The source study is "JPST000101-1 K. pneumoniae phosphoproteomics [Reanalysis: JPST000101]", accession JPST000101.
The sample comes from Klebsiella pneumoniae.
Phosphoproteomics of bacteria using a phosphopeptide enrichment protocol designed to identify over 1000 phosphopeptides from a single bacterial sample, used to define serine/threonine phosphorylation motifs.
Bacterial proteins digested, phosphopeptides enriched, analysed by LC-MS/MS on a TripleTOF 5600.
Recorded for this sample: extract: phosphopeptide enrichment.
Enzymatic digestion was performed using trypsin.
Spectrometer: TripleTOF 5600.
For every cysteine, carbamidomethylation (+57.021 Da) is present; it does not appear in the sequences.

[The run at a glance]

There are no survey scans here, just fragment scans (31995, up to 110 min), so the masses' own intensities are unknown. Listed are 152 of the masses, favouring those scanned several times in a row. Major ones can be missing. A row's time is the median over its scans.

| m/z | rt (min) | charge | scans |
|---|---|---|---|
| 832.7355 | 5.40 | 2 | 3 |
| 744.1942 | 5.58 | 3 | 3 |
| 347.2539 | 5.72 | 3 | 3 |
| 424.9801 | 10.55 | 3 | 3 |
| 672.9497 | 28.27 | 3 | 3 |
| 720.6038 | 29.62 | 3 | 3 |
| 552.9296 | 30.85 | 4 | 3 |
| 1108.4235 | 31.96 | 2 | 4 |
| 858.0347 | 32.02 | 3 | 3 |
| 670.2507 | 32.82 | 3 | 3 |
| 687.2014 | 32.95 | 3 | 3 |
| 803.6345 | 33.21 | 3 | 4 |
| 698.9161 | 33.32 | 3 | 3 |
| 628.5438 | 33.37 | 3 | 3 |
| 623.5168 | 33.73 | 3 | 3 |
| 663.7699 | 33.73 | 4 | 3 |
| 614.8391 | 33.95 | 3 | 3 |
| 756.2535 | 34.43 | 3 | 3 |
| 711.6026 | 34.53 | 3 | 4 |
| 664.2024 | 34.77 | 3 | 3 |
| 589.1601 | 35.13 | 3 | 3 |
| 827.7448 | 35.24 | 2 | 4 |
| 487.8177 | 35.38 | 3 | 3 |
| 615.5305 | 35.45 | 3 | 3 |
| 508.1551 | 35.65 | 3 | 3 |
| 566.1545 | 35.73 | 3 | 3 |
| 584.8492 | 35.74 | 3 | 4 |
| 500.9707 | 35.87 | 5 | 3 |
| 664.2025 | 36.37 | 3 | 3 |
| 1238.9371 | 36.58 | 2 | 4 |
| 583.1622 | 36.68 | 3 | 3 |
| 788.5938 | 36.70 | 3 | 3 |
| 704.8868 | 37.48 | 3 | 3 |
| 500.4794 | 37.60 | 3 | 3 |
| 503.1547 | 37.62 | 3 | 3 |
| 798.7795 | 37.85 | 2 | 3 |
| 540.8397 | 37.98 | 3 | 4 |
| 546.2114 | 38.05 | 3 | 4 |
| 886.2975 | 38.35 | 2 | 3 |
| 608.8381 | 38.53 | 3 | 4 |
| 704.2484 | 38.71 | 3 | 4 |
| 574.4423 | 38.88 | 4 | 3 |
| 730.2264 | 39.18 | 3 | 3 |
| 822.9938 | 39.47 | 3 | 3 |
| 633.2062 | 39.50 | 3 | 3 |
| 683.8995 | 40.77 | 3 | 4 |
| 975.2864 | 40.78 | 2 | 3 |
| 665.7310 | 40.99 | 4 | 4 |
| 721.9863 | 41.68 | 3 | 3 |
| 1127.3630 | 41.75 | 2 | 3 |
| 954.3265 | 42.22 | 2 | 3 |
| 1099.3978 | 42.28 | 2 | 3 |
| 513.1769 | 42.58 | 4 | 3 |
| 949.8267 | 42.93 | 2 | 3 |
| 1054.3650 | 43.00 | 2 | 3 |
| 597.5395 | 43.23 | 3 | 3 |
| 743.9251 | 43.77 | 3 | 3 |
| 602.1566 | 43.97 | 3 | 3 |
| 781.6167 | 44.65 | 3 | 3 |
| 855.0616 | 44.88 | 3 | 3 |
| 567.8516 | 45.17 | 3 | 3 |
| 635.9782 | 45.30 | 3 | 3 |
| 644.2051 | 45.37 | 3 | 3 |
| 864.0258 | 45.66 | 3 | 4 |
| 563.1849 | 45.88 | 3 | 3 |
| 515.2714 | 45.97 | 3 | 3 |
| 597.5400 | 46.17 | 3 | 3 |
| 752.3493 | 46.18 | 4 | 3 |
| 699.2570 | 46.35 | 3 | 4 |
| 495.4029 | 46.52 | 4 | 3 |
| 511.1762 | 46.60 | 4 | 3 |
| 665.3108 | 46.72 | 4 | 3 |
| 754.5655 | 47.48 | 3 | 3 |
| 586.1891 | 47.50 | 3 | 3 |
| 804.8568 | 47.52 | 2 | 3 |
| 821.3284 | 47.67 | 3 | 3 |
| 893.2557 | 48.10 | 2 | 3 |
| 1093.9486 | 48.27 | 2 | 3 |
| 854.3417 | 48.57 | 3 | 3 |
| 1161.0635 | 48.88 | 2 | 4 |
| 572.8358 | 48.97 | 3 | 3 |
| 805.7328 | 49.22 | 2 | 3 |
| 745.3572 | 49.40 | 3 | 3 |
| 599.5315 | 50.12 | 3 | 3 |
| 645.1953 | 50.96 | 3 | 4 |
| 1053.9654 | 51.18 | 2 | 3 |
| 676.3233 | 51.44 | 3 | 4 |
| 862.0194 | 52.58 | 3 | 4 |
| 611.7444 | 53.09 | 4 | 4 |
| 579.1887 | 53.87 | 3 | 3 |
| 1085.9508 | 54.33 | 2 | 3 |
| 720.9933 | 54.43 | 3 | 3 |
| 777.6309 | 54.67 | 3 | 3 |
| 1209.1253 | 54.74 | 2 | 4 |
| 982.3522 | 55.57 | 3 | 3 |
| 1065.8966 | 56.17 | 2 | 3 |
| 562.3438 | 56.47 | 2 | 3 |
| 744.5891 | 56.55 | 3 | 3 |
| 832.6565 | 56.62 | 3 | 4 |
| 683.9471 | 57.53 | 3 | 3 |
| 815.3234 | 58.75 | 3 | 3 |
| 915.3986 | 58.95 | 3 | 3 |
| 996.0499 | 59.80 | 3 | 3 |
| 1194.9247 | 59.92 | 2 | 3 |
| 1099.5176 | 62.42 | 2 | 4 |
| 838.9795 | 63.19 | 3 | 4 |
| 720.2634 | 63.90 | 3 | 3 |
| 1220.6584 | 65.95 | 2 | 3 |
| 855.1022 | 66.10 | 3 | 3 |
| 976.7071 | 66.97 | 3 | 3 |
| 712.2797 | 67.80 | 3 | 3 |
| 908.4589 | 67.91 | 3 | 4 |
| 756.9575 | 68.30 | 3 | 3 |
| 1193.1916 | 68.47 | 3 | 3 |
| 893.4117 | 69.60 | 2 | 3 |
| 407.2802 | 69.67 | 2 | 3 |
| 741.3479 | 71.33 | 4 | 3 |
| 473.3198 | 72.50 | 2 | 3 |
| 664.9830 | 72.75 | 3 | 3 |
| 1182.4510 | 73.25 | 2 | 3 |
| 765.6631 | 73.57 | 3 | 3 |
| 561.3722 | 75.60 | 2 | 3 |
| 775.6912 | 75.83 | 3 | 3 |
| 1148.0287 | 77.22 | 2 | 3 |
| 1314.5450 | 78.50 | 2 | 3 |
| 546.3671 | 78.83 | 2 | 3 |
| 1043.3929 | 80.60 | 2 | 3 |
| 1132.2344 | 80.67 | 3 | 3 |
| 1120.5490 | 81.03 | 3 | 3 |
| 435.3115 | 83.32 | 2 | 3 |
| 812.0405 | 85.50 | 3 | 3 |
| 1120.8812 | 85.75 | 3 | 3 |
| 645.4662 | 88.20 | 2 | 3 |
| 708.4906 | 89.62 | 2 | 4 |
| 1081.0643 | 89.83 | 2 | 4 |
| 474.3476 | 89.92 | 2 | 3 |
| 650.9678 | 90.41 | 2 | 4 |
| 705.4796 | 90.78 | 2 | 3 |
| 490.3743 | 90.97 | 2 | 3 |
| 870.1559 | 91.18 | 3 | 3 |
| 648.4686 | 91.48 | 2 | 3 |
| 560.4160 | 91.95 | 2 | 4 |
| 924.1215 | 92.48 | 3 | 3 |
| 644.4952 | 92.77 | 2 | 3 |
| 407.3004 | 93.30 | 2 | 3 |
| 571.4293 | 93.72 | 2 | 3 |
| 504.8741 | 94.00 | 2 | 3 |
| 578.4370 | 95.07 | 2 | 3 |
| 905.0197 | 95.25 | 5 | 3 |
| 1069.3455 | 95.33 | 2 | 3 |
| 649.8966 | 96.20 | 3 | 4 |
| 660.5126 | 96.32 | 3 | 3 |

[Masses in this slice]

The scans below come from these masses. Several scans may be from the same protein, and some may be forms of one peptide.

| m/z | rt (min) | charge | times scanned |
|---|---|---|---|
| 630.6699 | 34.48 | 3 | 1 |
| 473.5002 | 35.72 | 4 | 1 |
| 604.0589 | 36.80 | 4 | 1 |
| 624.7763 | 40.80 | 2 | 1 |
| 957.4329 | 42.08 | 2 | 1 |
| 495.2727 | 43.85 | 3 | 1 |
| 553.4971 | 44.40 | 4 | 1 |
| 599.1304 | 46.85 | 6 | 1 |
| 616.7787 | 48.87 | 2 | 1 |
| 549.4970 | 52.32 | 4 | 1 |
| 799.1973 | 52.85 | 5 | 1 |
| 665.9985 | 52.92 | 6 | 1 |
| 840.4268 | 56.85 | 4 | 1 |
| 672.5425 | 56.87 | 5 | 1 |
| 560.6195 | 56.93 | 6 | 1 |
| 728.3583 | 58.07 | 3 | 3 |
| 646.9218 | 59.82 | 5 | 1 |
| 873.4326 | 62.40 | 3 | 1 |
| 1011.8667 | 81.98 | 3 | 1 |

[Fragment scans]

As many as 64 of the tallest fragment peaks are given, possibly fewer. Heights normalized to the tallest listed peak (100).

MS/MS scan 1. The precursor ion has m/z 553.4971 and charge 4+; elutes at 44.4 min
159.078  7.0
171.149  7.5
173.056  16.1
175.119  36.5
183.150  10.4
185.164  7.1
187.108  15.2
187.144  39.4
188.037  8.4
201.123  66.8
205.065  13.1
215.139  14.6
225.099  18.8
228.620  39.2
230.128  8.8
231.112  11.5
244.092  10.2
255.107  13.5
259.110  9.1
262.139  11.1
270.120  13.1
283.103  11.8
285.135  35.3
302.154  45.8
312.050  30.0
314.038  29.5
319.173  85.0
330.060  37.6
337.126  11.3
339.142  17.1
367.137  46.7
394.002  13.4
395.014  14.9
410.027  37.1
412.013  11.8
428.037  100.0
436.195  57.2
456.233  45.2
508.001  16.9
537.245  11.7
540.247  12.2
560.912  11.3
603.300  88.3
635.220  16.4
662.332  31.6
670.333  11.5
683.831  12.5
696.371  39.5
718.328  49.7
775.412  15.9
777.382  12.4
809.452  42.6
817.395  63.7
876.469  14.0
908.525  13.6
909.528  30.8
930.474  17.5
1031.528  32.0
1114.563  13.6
Fragment annotation:
175.119 y1+ +R
319.173 y3+ +GS
456.233 y4+ +H
228.620 y4++
603.300 y5+ +F
302.154 y5++
718.328 y6+ +D
817.395 y7+ +V
930.474 y8+ +I
1031.528 y9+ +T
173.056 b2+ +GD
244.092 b3+ +A
1114.563 y10-CH4SO+
283.103 b4-H2O+
Rank 1: GDAGM[Oxidation]FDVSHM[Oxidation]TIVDFHGSR (99%)
From: Aminomethyltransferase (gcvT, A6TDR7)

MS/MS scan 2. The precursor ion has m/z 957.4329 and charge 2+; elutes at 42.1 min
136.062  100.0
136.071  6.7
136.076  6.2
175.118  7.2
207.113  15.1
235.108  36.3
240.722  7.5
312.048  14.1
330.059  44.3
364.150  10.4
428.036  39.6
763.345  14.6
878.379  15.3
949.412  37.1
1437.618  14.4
Fragment annotation:
175.118 y1+ +R
763.345 y6+
878.379 y7+ +D
949.412 y8+ +A
1437.618 y12+
235.108 b2+ +YA
364.150 b3+ +E
207.113 a2+
136.076 Y immonium
Rank 1: YAELTCNLADNNCVTR (90%)
From: D-ribose ABC transporter substrate-binding protein (Q6294_13105, A0AAW8A9M3)

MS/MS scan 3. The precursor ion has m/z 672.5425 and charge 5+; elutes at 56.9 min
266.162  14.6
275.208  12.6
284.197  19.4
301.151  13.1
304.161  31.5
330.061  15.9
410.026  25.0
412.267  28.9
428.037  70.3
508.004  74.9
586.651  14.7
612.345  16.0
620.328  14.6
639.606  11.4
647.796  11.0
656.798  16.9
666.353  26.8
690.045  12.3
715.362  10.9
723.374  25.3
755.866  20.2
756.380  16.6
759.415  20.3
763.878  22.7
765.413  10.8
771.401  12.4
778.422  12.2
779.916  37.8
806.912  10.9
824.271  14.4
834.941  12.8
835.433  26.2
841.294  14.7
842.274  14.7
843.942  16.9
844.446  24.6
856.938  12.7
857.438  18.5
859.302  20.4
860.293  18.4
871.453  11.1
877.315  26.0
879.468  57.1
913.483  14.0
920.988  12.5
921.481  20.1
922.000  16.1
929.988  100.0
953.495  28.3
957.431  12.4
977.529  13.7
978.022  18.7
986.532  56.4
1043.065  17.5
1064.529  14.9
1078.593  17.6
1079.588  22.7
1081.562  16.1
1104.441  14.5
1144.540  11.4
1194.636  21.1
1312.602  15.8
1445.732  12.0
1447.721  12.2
Fragment annotation:
275.208 y2+ +KK
412.267 y3+ +H
612.345 y5+ +AE
759.415 y6+ +F
953.495 y8+ +GH
1081.562 y9+ +Q
1194.636 y10+ +L
666.353 y11++ +H
1445.732 y12+ +N
723.374 y12++
779.916 y13++ +I
843.942 y14++ +Q
879.468 y15++ +A
586.651 y15+++
929.988 y16++ +T
620.328 y16+++
986.532 y17++ +L
1043.065 y18++ +L
1078.593 y19++ +A
877.315 b9+
1104.441 b11+ +VQ
1064.529 y9-NH3+
771.401 y13-NH3++
834.941 y14-H2O++
835.433 y14-NH3++
920.988 y16-H2O++
921.481 y16-NH3++
977.529 y17-H2O++
978.022 y17-NH3++
859.302 b9-H2O+
860.293 b9-NH3+
266.162 internal HK
284.197 internal VAL
301.151 internal TAQ
844.446 y14++ isotope
Rank 1: GENDSGSTEVQVALLTAQINHLQGHFAEHKK (99%)
From: Small ribosomal subunit protein uS15 (rpsO, A6TEI4)

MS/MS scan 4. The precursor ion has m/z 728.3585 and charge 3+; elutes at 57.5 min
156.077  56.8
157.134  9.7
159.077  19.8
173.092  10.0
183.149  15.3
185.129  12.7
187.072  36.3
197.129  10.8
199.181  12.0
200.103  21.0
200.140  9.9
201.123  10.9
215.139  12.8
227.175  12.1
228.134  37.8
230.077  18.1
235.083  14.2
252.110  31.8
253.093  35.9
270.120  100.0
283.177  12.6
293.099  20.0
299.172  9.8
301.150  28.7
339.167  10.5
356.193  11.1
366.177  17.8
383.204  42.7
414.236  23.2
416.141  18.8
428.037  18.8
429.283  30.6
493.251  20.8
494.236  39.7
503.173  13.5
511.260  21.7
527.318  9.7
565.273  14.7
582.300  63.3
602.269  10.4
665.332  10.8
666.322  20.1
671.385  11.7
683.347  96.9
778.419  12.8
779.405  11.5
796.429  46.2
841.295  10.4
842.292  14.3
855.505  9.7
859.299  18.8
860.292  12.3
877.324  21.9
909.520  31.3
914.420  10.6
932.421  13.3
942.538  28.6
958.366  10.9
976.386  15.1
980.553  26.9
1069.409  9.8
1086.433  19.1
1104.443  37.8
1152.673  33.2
Fragment annotation:
156.077 y1+ +H
270.120 y2+ +N
383.204 y3+ +I
511.260 y4+ +Q
582.300 y5+ +A
683.347 y6+ +T
796.429 y7+ +L
909.520 y8+ +L
980.553 y9+ +A
187.072 b2+ +GE
416.141 b4+ +ND
503.173 b5+ +S
877.324 b9+
976.386 b10+ +V
1104.443 b11+ +Q
252.110 y2-H2O+
253.093 y2-NH3+
366.177 y3-NH3+
493.251 y4-H2O+
494.236 y4-NH3+
565.273 y5-NH3+
665.332 y6-H2O+
666.322 y6-NH3+
778.419 y7-H2O+
779.405 y7-NH3+
859.299 b9-H2O+
860.292 b9-NH3+
958.366 b10-H2O+
1086.433 b11-H2O+
159.077 a2+
157.134 internal AL-CO
173.092 internal TA
185.129 internal AL
197.129 internal LT-H2O
199.181 internal LL-CO
200.103 internal AQ
200.140 internal VQ-CO
215.139 internal LT
227.175 internal LL
228.134 internal VQ
230.077 internal ND
299.172 internal QVA
301.150 internal TAQ
356.193 internal QIN
414.236 internal LTAQ
Rank 1: GENDSGSTEVQVALLTAQINH (99%)
From: Small ribosomal subunit protein uS15 (rpsO, A6TEI4)

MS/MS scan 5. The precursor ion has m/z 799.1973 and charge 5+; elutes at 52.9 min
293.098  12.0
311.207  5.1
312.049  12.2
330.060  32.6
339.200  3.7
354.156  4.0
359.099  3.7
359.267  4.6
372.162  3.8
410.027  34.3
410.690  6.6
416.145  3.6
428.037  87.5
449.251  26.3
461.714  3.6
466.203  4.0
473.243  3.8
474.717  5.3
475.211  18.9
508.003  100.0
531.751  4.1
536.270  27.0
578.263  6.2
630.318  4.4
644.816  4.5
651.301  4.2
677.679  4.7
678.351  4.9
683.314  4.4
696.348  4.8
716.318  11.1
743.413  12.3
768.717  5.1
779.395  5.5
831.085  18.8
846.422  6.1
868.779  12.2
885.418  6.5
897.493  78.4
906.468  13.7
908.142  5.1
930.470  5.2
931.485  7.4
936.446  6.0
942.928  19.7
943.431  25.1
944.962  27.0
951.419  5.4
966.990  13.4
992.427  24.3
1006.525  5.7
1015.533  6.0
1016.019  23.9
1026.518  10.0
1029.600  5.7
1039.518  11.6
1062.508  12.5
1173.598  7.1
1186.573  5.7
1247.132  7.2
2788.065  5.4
Fragment annotation:
536.270 y4+
651.301 y5+ +D
779.395 y6+ +K
1173.598 y9+ +EHK
696.348 y11++ +FA
1039.518 y17++
831.085 y21+++
868.779 y22+++ +L
906.468 y23+++ +L
416.145 b4+
1026.518 y8-H2O+
1186.573 y20-H2O++
Rank 1: GENDSGSTEVQVALLTAQINHLQGHFAEHKKDHHSR selected as M+1 (80%)
From: Small ribosomal subunit protein uS15 (rpsO, A6TEI4), if the peptide is right

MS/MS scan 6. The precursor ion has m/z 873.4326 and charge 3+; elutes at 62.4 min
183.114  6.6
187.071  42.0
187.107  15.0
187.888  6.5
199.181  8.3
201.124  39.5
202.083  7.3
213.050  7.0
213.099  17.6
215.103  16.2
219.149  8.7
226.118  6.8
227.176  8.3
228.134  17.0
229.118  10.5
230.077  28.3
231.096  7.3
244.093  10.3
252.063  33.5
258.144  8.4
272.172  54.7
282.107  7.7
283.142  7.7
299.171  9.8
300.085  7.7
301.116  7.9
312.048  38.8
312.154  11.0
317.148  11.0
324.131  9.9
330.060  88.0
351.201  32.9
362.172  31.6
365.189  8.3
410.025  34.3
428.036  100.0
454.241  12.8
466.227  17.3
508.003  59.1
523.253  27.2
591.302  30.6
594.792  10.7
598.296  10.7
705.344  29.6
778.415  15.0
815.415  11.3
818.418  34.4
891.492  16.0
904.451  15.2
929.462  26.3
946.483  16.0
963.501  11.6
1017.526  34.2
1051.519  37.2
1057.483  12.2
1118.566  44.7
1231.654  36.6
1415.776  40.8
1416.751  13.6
Compared with scan 4, the neutral mass is about 435.22 Da heavier. Recurring here: that scan's b2+. Moved by the same mass: that scan's y1+ to 591.302 (y5+ here), y2+ to 705.344 (y6+ here), y3+ to 818.418 (y7+ here), y4+ to 946.483 (y8+ here), y5+ to 1017.526 (y9+ here).
Fragment annotation:
213.099 y2+ +GH
454.241 y4+ +LQ
591.302 y5+ +H
705.344 y6+ +N
818.418 y7+ +I
946.483 y8+ +Q
1017.526 y9+ +A
1118.566 y10+ +T
1231.654 y11+ +L
1415.776 y13+ +AL
187.071 b2+ +GE
301.116 b3+ +N
324.131 y3-NH3+
929.462 y8-NH3+
299.171 internal QVA
Rank 1: GENDSGSTEVQVALLTAQINHLQGH (99%)
From: Small ribosomal subunit protein uS15 (rpsO, A6TEI4)

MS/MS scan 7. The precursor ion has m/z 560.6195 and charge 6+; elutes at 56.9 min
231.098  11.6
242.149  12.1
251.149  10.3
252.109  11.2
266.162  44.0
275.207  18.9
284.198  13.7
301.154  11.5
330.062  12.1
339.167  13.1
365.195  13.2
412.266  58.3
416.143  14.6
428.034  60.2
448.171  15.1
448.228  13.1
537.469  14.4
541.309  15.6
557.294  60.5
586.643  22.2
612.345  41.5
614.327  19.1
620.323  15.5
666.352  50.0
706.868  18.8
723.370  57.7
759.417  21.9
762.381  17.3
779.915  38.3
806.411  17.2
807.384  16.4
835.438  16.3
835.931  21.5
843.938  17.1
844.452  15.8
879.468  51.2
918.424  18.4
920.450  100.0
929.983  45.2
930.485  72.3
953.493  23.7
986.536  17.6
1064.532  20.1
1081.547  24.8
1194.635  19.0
The same neutral mass as scan 3, in a different charge state and at about the same time. Shared peaks include that scan's y12++, y13++, y14++, y15++, y15+++, y16++, y16+++ and y17++.
Fragment annotation:
275.207 y2+ +KK
412.266 y3+ +H
541.309 y4+ +E
612.345 y5+ +A
759.417 y6+ +F
953.493 y8+ +GH
1081.547 y9+ +Q
1194.635 y10+ +L
666.352 y11++ +H
723.370 y12++ +N
779.915 y13++ +I
843.938 y14++ +Q
879.468 y15++ +A
586.643 y15+++
929.983 y16++ +T
620.323 y16+++
986.536 y17++ +L
416.143 b4+
1064.532 y9-NH3+
835.438 y14-NH3++
231.098 internal TE
242.149 internal QI
251.149 internal HL
252.109 internal NH
266.162 internal HK
284.198 internal VAL
365.195 internal INH
930.485 y16++ isotope
Rank 1: GENDSGSTEVQVALLTAQINHLQGHFAEHKK (99%)
From: Small ribosomal subunit protein uS15 (rpsO, A6TEI4)

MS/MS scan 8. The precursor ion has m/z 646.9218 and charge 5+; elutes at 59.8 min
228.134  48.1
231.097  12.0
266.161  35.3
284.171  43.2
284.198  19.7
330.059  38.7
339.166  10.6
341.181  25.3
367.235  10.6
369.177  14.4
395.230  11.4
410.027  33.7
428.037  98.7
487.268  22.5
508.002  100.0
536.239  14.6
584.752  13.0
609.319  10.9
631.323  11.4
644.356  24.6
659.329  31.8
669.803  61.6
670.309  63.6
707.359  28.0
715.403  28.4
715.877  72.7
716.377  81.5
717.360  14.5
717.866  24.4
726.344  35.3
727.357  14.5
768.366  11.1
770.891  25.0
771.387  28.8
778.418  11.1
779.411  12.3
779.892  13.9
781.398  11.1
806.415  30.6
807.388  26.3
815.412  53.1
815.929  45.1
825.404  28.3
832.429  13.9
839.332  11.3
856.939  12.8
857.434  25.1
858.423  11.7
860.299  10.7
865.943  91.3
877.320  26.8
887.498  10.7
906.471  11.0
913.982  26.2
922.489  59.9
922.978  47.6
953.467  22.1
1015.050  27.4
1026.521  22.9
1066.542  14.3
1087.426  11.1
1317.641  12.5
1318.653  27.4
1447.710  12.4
Relative to scan 7, the neutral mass is about 128.10 Da lighter. Shifted by that mass: scan 7's y3+ to 284.171 (y2+ here), y6+ to 631.323 (y5+ here), y8+ to 825.404 (y7+ here), y9+ to 953.467 (y8+ here), y10+ to 1066.542 (y9+ here).
Fragment annotation:
284.171 y2+ +HK
631.323 y5+ +FAE
768.366 y6+ +H
825.404 y7+ +G
953.467 y8+ +Q
1066.542 y9+ +L
1317.641 y11+ +NH
659.329 y11++
715.877 y12++ +I
779.892 y13++ +Q
815.412 y14++ +A
865.943 y15++ +T
922.489 y16++ +L
877.320 b9+
266.161 y2-H2O+
807.388 y7-H2O+
707.359 y12-NH3++
770.891 y13-H2O++
771.387 y13-NH3++
806.415 y14-H2O++
856.939 y15-H2O++
857.434 y15-NH3++
913.982 y16-NH3++
860.299 b9-NH3+
1087.426 b11-NH3+
284.198 internal VAL
716.377 y12++ isotope
Rank 1: GENDSGSTEVQVALLTAQINHLQGHFAEHK (90%)
From: Small ribosomal subunit protein uS15 (rpsO, A6TEI4)

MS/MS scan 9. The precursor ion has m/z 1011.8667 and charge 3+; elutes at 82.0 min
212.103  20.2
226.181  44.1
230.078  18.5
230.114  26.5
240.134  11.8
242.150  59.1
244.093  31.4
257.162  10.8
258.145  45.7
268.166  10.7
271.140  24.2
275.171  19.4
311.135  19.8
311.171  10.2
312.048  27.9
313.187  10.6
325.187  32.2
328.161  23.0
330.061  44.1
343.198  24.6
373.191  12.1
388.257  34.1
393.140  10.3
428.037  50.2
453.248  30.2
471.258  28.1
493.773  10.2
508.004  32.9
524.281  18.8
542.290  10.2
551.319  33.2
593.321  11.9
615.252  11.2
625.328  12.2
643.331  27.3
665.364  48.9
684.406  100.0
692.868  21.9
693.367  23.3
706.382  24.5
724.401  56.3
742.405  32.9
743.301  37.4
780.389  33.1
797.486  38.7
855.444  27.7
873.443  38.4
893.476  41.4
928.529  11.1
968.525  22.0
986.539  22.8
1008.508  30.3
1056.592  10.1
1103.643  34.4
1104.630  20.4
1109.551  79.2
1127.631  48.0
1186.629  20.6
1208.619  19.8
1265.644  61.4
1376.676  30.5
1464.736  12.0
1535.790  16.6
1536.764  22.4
Fragment annotation:
275.171 y2+ +QK
388.257 y3+ +L
551.319 y4+ +Y
665.364 y5+ +N
780.389 y6+ +D
893.476 y7+ +L
1008.508 y8+ +D
1109.551 y9+ +T
1208.619 y10+ +V
1265.644 y11+ +G
1464.736 y13+ +AQ
1535.790 y14+ +A
230.114 b3+ +AGT
343.198 b4+ +L
471.258 b5+ +Q
542.290 b6+ +A
742.405 b8+ +TV
873.443 b9+ +M
986.539 b10+ +L
257.162 y2-H2O+
258.145 y2-NH3+
1376.676 y12-NH3+
1186.629 y22-H2O++
212.103 b3-H2O+
325.187 b4-H2O+
453.248 b5-H2O+
524.281 b6-H2O+
625.328 b7-H2O+
724.401 b8-H2O+
855.444 b9-H2O+
968.525 b10-H2O+
230.078 internal DN
242.150 internal LQ
271.140 internal AQA
313.187 internal LQA
328.161 internal QAQ
373.191 internal MLQ
393.140 internal DNY
Rank 1: AGTLQATVMLQAQAIAAQGVTDLDNYLQK selected as M+1 (90%)

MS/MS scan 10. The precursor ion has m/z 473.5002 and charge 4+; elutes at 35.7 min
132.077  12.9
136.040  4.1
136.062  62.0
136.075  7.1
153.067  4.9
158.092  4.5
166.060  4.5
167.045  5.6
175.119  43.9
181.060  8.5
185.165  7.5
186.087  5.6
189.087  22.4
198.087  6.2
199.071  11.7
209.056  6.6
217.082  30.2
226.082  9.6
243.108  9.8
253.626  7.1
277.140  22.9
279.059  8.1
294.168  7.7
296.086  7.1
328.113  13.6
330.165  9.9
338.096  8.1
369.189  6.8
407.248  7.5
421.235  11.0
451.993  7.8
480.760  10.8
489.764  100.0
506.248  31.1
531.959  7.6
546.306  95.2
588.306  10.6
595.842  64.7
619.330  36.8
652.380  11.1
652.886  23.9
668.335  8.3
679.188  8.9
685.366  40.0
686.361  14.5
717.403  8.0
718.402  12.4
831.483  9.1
Fragment annotation:
175.119 y1+ +R
588.306 y5+
685.366 y6+ +P
421.235 y7++ +R
489.764 y8++ +H
546.306 y9++ +I
595.842 y10++ +V
652.380 y11++ +L
243.108 b2+ +NQ
158.092 y1-NH3+
668.335 y6-NH3+
226.082 b2-NH3+
186.087 internal GQ
189.087 internal ES-CO
199.071 internal ES-H2O
217.082 internal ES
294.168 internal HR
330.165 internal SEL
369.189 internal RPN[Deamidated]
407.248 internal IHR
506.248 internal HRPN[Deamidated]
Rank 1: NQESELVIHRPN[Deamidated]GQIR (85%)
From: DUF2188 domain-containing protein (FME62_29315, A0A9Q7GC39)

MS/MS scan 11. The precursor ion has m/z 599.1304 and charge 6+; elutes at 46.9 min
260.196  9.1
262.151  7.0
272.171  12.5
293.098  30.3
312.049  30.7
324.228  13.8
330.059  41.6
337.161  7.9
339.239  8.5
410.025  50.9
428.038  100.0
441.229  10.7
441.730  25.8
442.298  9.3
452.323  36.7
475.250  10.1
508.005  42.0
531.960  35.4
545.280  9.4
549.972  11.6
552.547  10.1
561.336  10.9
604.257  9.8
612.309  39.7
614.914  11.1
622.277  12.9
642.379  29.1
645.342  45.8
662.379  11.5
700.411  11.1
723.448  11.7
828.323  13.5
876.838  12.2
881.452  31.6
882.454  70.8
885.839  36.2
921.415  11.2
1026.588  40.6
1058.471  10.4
Fragment annotation:
475.250 y5+
612.309 y6+ +H
921.415 y9+ +GHD
1058.471 y10+ +H
828.323 y15++
552.547 y15+++
885.839 y16++ +D
442.298 b4+
642.379 b6+ +AE
1026.588 b10+
876.838 y16-H2O++
324.228 internal PLL
337.161 internal HGAA
339.239 internal KPL
452.323 internal KPLL
Rank 1: KVTIAELDGVKPLLITGADDDDDHHGHDHGAAEK (90%)
From: High-affinity zinc uptake system protein ZnuA (znuA_2, A0A377V371)

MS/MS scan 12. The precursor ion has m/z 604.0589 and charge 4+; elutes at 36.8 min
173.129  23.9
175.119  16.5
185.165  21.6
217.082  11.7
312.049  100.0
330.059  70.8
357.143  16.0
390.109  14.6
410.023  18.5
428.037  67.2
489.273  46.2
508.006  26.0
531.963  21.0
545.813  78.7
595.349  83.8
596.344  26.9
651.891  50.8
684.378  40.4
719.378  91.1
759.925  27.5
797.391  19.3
Fragment annotation:
175.119 y1+ +R
684.378 y6+
489.273 y8++ +HR
545.813 y9++ +I
595.349 y10++ +V
651.891 y11++ +L
759.925 y13++ +SE
797.391 b7-H3PO4+
173.129 a2+
217.082 internal ES
Rank 1: SIS[Phospho]RNQESELVIHRPNGQIR (50%) or S[Phospho]ISRNQESELVIHRPNGQIR (40%)
From: DUF2188 domain-containing protein (FME62_29315, A0A9Q7GC39)

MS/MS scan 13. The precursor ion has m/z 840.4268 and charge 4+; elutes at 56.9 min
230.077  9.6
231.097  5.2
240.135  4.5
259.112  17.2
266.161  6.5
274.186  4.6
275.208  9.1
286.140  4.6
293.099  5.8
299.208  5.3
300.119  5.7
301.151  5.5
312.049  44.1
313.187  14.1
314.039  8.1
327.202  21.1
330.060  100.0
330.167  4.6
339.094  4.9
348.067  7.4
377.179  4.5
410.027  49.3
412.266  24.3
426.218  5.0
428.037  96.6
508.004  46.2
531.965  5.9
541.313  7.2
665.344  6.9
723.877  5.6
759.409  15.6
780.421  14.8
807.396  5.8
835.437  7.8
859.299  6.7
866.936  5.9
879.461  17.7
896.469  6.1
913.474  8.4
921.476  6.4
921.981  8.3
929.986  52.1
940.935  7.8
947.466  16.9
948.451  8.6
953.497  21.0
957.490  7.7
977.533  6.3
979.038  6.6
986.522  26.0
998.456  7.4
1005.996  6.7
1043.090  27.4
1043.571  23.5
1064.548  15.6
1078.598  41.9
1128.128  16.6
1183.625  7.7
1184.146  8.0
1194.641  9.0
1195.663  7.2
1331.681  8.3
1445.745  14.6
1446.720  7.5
The same neutral mass as scan 3, at another charge and at about the same time. The peaks in common include that scan's y6+, y8+, y10+, y12+, y15++, y16++, y17++ and y19++.
Fragment annotation:
275.208 y2+ +KK
412.266 y3+ +H
541.313 y4+ +E
759.409 y6+ +FA
896.469 y7+ +H
953.497 y8+ +G
1194.641 y10+ +LQ
1331.681 y11+ +H
1445.745 y12+ +N
879.461 y15++ +AQI
929.986 y16++ +T
986.522 y17++ +L
1043.090 y18++ +L
1078.598 y19++ +A
1128.128 y20++ +V
1064.548 y9-NH3+
835.437 y14-NH3++
921.476 y16-NH3++
977.533 y17-H2O++
1183.625 y21-NH3++
859.299 b9-H2O+
301.151 internal TAQ
313.187 internal AQI
327.202 internal VQV
330.167 internal TEV
921.981 y16-NH3++ isotope
Rank 1: GENDSGSTEVQVALLTAQINHLQGHFAEHKK (99%)
From: Small ribosomal subunit protein uS15 (rpsO, A6TEI4)

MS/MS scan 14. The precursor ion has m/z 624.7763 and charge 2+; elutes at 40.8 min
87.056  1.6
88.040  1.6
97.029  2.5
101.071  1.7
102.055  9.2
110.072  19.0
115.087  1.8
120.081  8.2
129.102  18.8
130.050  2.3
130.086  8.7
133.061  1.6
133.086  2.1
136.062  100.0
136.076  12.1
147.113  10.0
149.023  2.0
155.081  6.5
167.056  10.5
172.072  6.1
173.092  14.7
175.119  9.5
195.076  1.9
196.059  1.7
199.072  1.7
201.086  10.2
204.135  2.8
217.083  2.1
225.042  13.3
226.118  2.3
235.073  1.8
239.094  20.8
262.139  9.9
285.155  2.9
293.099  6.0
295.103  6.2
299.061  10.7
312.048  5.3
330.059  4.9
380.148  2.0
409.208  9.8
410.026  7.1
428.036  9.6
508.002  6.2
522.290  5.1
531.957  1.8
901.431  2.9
Fragment annotation:
147.113 y1+ +K
262.139 y2+ +D
409.208 y3+ +F
522.290 y4+ +L
901.431 y7+ +SEY
201.086 b2+ +AE
129.102 y1-H2O+
130.086 y1-NH3+
173.092 a2+
88.040 D immonium
102.055 E immonium
120.081 F immonium
136.076 Y immonium
Rank 1: AEM[Oxidation]SEYLFDK (99%)
From: Integration host factor subunit alpha (ihfA, A6TAI1)

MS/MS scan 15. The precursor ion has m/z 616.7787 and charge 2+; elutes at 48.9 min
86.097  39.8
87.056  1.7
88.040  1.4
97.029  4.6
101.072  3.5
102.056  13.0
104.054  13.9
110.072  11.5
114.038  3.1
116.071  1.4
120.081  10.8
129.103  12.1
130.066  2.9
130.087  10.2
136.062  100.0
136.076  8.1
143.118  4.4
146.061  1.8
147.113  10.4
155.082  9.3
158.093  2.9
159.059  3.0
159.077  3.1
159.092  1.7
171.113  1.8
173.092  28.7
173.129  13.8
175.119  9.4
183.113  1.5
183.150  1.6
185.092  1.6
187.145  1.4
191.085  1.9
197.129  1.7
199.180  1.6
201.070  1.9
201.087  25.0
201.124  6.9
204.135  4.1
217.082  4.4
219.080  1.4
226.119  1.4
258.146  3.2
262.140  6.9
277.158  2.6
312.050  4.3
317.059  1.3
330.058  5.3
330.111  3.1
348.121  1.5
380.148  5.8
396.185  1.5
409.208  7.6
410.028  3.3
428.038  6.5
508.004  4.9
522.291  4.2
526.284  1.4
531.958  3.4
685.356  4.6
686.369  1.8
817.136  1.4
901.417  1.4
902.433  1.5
Against scan 14, the neutral mass is about 16.00 Da lighter. Shared peaks include that scan's b2+, y1+, y2+, y3+ and y4+.
Fragment annotation:
147.113 y1+ +K
262.140 y2+ +D
409.208 y3+ +F
522.291 y4+ +L
685.356 y5+ +Y
201.087 b2+ +AE
129.103 y1-H2O+
130.087 y1-NH3+
173.092 a2+
330.111 internal EMS-H2O
348.121 internal EMS
380.148 internal SEY
86.097 L/I immonium
88.040 D immonium
102.056 E immonium
104.054 M immonium
120.081 F immonium
136.076 Y immonium
Rank 1: AEMSEYLFDK (99%)
From: Integration host factor subunit alpha (ihfA, A6TAI1)

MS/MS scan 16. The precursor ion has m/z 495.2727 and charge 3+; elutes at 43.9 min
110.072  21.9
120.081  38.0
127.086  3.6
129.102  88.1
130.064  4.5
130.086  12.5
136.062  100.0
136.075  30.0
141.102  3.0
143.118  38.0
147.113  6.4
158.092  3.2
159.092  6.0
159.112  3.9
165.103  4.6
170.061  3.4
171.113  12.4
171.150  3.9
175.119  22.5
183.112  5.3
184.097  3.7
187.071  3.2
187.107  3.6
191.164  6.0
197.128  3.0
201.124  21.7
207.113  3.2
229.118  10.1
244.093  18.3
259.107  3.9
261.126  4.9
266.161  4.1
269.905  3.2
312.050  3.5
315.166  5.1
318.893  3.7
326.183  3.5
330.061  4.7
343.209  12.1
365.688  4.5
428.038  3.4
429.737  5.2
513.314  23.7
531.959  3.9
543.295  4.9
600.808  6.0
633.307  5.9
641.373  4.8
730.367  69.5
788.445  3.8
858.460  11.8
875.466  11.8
Fragment annotation:
175.119 y1+ +R
633.307 y6+
730.367 y7+ +P
365.688 y7++
858.460 y8+ +K
429.737 y8++
543.295 y11++ +AGV
600.808 y12++ +D
171.113 b2+ +GL
158.092 y1-NH3+
143.118 a2+
244.093 internal DAG
Rank 1: GLLDAGVKPCGLGAR (99%)
From: Aminomethyltransferase (gcvT, A6TDR7)

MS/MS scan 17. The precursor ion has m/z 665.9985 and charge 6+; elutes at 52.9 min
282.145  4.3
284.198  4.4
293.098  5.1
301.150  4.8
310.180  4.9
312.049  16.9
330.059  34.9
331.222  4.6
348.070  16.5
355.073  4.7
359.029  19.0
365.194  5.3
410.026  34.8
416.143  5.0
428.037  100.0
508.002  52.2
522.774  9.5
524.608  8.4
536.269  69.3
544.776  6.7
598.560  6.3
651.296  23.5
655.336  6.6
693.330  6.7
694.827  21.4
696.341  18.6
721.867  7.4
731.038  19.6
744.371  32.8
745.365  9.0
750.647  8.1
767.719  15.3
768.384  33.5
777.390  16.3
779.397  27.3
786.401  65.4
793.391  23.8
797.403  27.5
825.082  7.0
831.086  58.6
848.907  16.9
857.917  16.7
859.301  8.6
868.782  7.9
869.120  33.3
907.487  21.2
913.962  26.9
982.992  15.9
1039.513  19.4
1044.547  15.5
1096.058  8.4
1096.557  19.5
Compared with scan 3, the neutral mass is about 632.27 Da heavier. Shifted by that mass, divided by the ion's charge: that scan's y2+ to 907.487 (y7+ here), y3+ to 1044.547 (y8+ here), y12++ to 1039.513 (y17++ here), y13++ to 1096.058 (y18++ here), y15+++ to 797.403 (y20+++ here).
Fragment annotation:
536.269 y4+
651.296 y5+ +D
779.397 y6+ +K
907.487 y7+ +K
1044.547 y8+ +H
522.774 y8++
793.391 y13++
913.962 y15++ +LQ
655.336 y16+++ +H
1039.513 y17++ +N
1096.058 y18++ +I
731.038 y18+++
797.403 y20+++ +AQ
831.086 y21+++ +T
868.782 y22+++ +L
416.143 b4+
848.907 y14-NH3++
859.301 b9-H2O+
284.198 internal VAL
301.150 internal TAQ
365.194 internal INH
1096.557 y18++ isotope
Rank 1: GENDSGSTEVQVALLTAQINHLQGHFAEHKKDHHSR (90%)
From: Small ribosomal subunit protein uS15 (rpsO, A6TEI4)

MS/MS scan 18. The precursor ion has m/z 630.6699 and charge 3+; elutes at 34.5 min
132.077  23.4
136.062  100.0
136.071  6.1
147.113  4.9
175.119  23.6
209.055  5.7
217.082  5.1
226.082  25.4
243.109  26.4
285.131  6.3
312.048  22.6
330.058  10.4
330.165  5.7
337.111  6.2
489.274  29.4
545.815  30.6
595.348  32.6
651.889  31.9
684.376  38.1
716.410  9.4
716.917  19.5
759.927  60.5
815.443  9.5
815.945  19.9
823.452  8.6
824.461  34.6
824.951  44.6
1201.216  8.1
Relative to scan 10, this peptide measures about 0.98 Da lighter. The peaks in common include that scan's b2+ and y1+. Shifted by that mass, divided by the ion's charge: that scan's y6+ to 684.376, y8++ to 489.274, y9++ to 545.815, y10++ to 595.348, y11++ to 651.889.
Fragment annotation:
175.119 y1+ +R
684.376 y6+
489.274 y8++ +HR
545.815 y9++ +I
595.348 y10++ +V
651.889 y11++ +L
716.410 y12++ +E
759.927 y13++ +S
243.109 b2+ +NQ
823.452 y7-NH3+
815.443 y14-H2O++
226.082 b2-NH3+
217.082 internal ES
330.165 internal SEL
Rank 1: NQESELVIHRPNGQIR (99%)
From: DUF2188 domain-containing protein (FME62_29315, A0A9Q7GC39)

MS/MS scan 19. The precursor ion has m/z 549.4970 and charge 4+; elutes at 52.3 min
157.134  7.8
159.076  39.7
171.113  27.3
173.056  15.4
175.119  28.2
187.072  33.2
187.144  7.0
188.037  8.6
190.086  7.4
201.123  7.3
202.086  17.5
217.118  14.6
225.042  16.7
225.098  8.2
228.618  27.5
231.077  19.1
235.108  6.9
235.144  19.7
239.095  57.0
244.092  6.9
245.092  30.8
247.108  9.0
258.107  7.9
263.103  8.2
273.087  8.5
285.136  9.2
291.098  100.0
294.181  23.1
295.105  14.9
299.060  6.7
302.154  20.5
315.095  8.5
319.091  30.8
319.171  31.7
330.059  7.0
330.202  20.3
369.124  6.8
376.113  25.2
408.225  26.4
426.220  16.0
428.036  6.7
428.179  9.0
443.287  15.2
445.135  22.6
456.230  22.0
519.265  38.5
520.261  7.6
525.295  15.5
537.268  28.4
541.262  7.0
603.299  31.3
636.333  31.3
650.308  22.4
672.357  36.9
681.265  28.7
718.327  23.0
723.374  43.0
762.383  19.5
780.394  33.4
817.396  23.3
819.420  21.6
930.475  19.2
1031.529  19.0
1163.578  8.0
Compared with scan 1, this peptide measures about 16.00 Da lighter. The peaks in common include scan 1's y4+, y4++, y5+, y5++, y6+, y7+, y8+ and y9+.
Fragment annotation:
175.119 y1+ +R
319.171 y3+ +GS
456.230 y4+ +H
228.618 y4++
603.299 y5+ +F
302.154 y5++
718.327 y6+ +D
817.396 y7+ +V
930.475 y8+ +I
1031.529 y9+ +T
650.308 y11++ +HM
173.056 b2+ +GD
244.092 b3+ +A
Rank 1: GDAGM[Oxidation]FDVSHMTIVDFHGSR (70%) or GDAGMFDVSHM[Oxidation]TIVDFHGSR (30%)
From: Aminomethyltransferase (gcvT, A6TDR7)

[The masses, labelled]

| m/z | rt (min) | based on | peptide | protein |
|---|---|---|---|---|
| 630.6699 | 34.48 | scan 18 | NQESELVIHRPNGQIR | DUF2188 domain-containing protein (A0A9Q7GC39) |
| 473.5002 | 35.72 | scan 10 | NQESELVIHRPN[Deamidated]GQIR | DUF2188 domain-containing protein (A0A9Q7GC39) |
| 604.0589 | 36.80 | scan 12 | SIS[Phospho]RNQESELVIHRPNGQIR (site uncertain) | DUF2188 domain-containing protein (A0A9Q7GC39) |
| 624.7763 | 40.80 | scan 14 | AEM[Oxidation]SEYLFDK | ihfA |
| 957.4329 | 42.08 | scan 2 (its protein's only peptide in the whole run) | YAELTCNLADNNCVTR | D-ribose ABC transporter substrate-binding protein (A0AAW8A9M3) (rests on one peptide) |
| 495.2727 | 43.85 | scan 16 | GLLDAGVKPCGLGAR | gcvT |
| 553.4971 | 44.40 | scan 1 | GDAGM[Oxidation]FDVSHM[Oxidation]TIVDFHGSR | gcvT |
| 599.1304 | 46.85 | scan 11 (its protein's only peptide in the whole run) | KVTIAELDGVKPLLITGADDDDDHHGHDHGAAEK | High-affinity zinc uptake system protein ZnuA (A0A377V371) (rests on one peptide) |
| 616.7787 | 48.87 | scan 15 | AEMSEYLFDK | ihfA |
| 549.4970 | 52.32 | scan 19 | GDAGM[Oxidation]FDVSHMTIVDFHGSR (site uncertain) | gcvT |
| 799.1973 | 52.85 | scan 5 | GENDSGSTEVQVALLTAQINHLQGHFAEHKKDHHSR selected as M+1 (uncertain) | rpsO, if the peptide is right |
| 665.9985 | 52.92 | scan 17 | GENDSGSTEVQVALLTAQINHLQGHFAEHKKDHHSR | rpsO |
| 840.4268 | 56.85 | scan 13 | GENDSGSTEVQVALLTAQINHLQGHFAEHKK | rpsO |
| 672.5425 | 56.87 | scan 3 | GENDSGSTEVQVALLTAQINHLQGHFAEHKK | rpsO |
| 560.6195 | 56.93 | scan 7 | GENDSGSTEVQVALLTAQINHLQGHFAEHKK | rpsO |
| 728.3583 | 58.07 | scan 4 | GENDSGSTEVQVALLTAQINH | rpsO |
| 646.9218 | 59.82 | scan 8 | GENDSGSTEVQVALLTAQINHLQGHFAEHK | rpsO |
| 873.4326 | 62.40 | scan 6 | GENDSGSTEVQVALLTAQINHLQGH | rpsO |
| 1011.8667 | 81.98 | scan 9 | AGTLQATVMLQAQAIAAQGVTDLDNYLQK selected as M+1 | - |

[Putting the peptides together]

- Scans 1, 16 and 19: 2 peptides of Aminomethyltransferase (gcvT, A6TDR7). These scans cover residues 42-61 and 210-224 of its 364 residues.
- Scans 3, 4, 6, 7, 8, 13 and 17: 5 peptides of Small ribosomal subunit protein uS15 (rpsO, A6TEI4). These scans cover residues 18-53 of its 89 residues. Scan 5 may belong here too.
- Scans 10, 12 and 18: 2 peptides of DUF2188 domain-containing protein (FME62_29315, A0A9Q7GC39). These scans cover residues 40-59 of its 73 residues.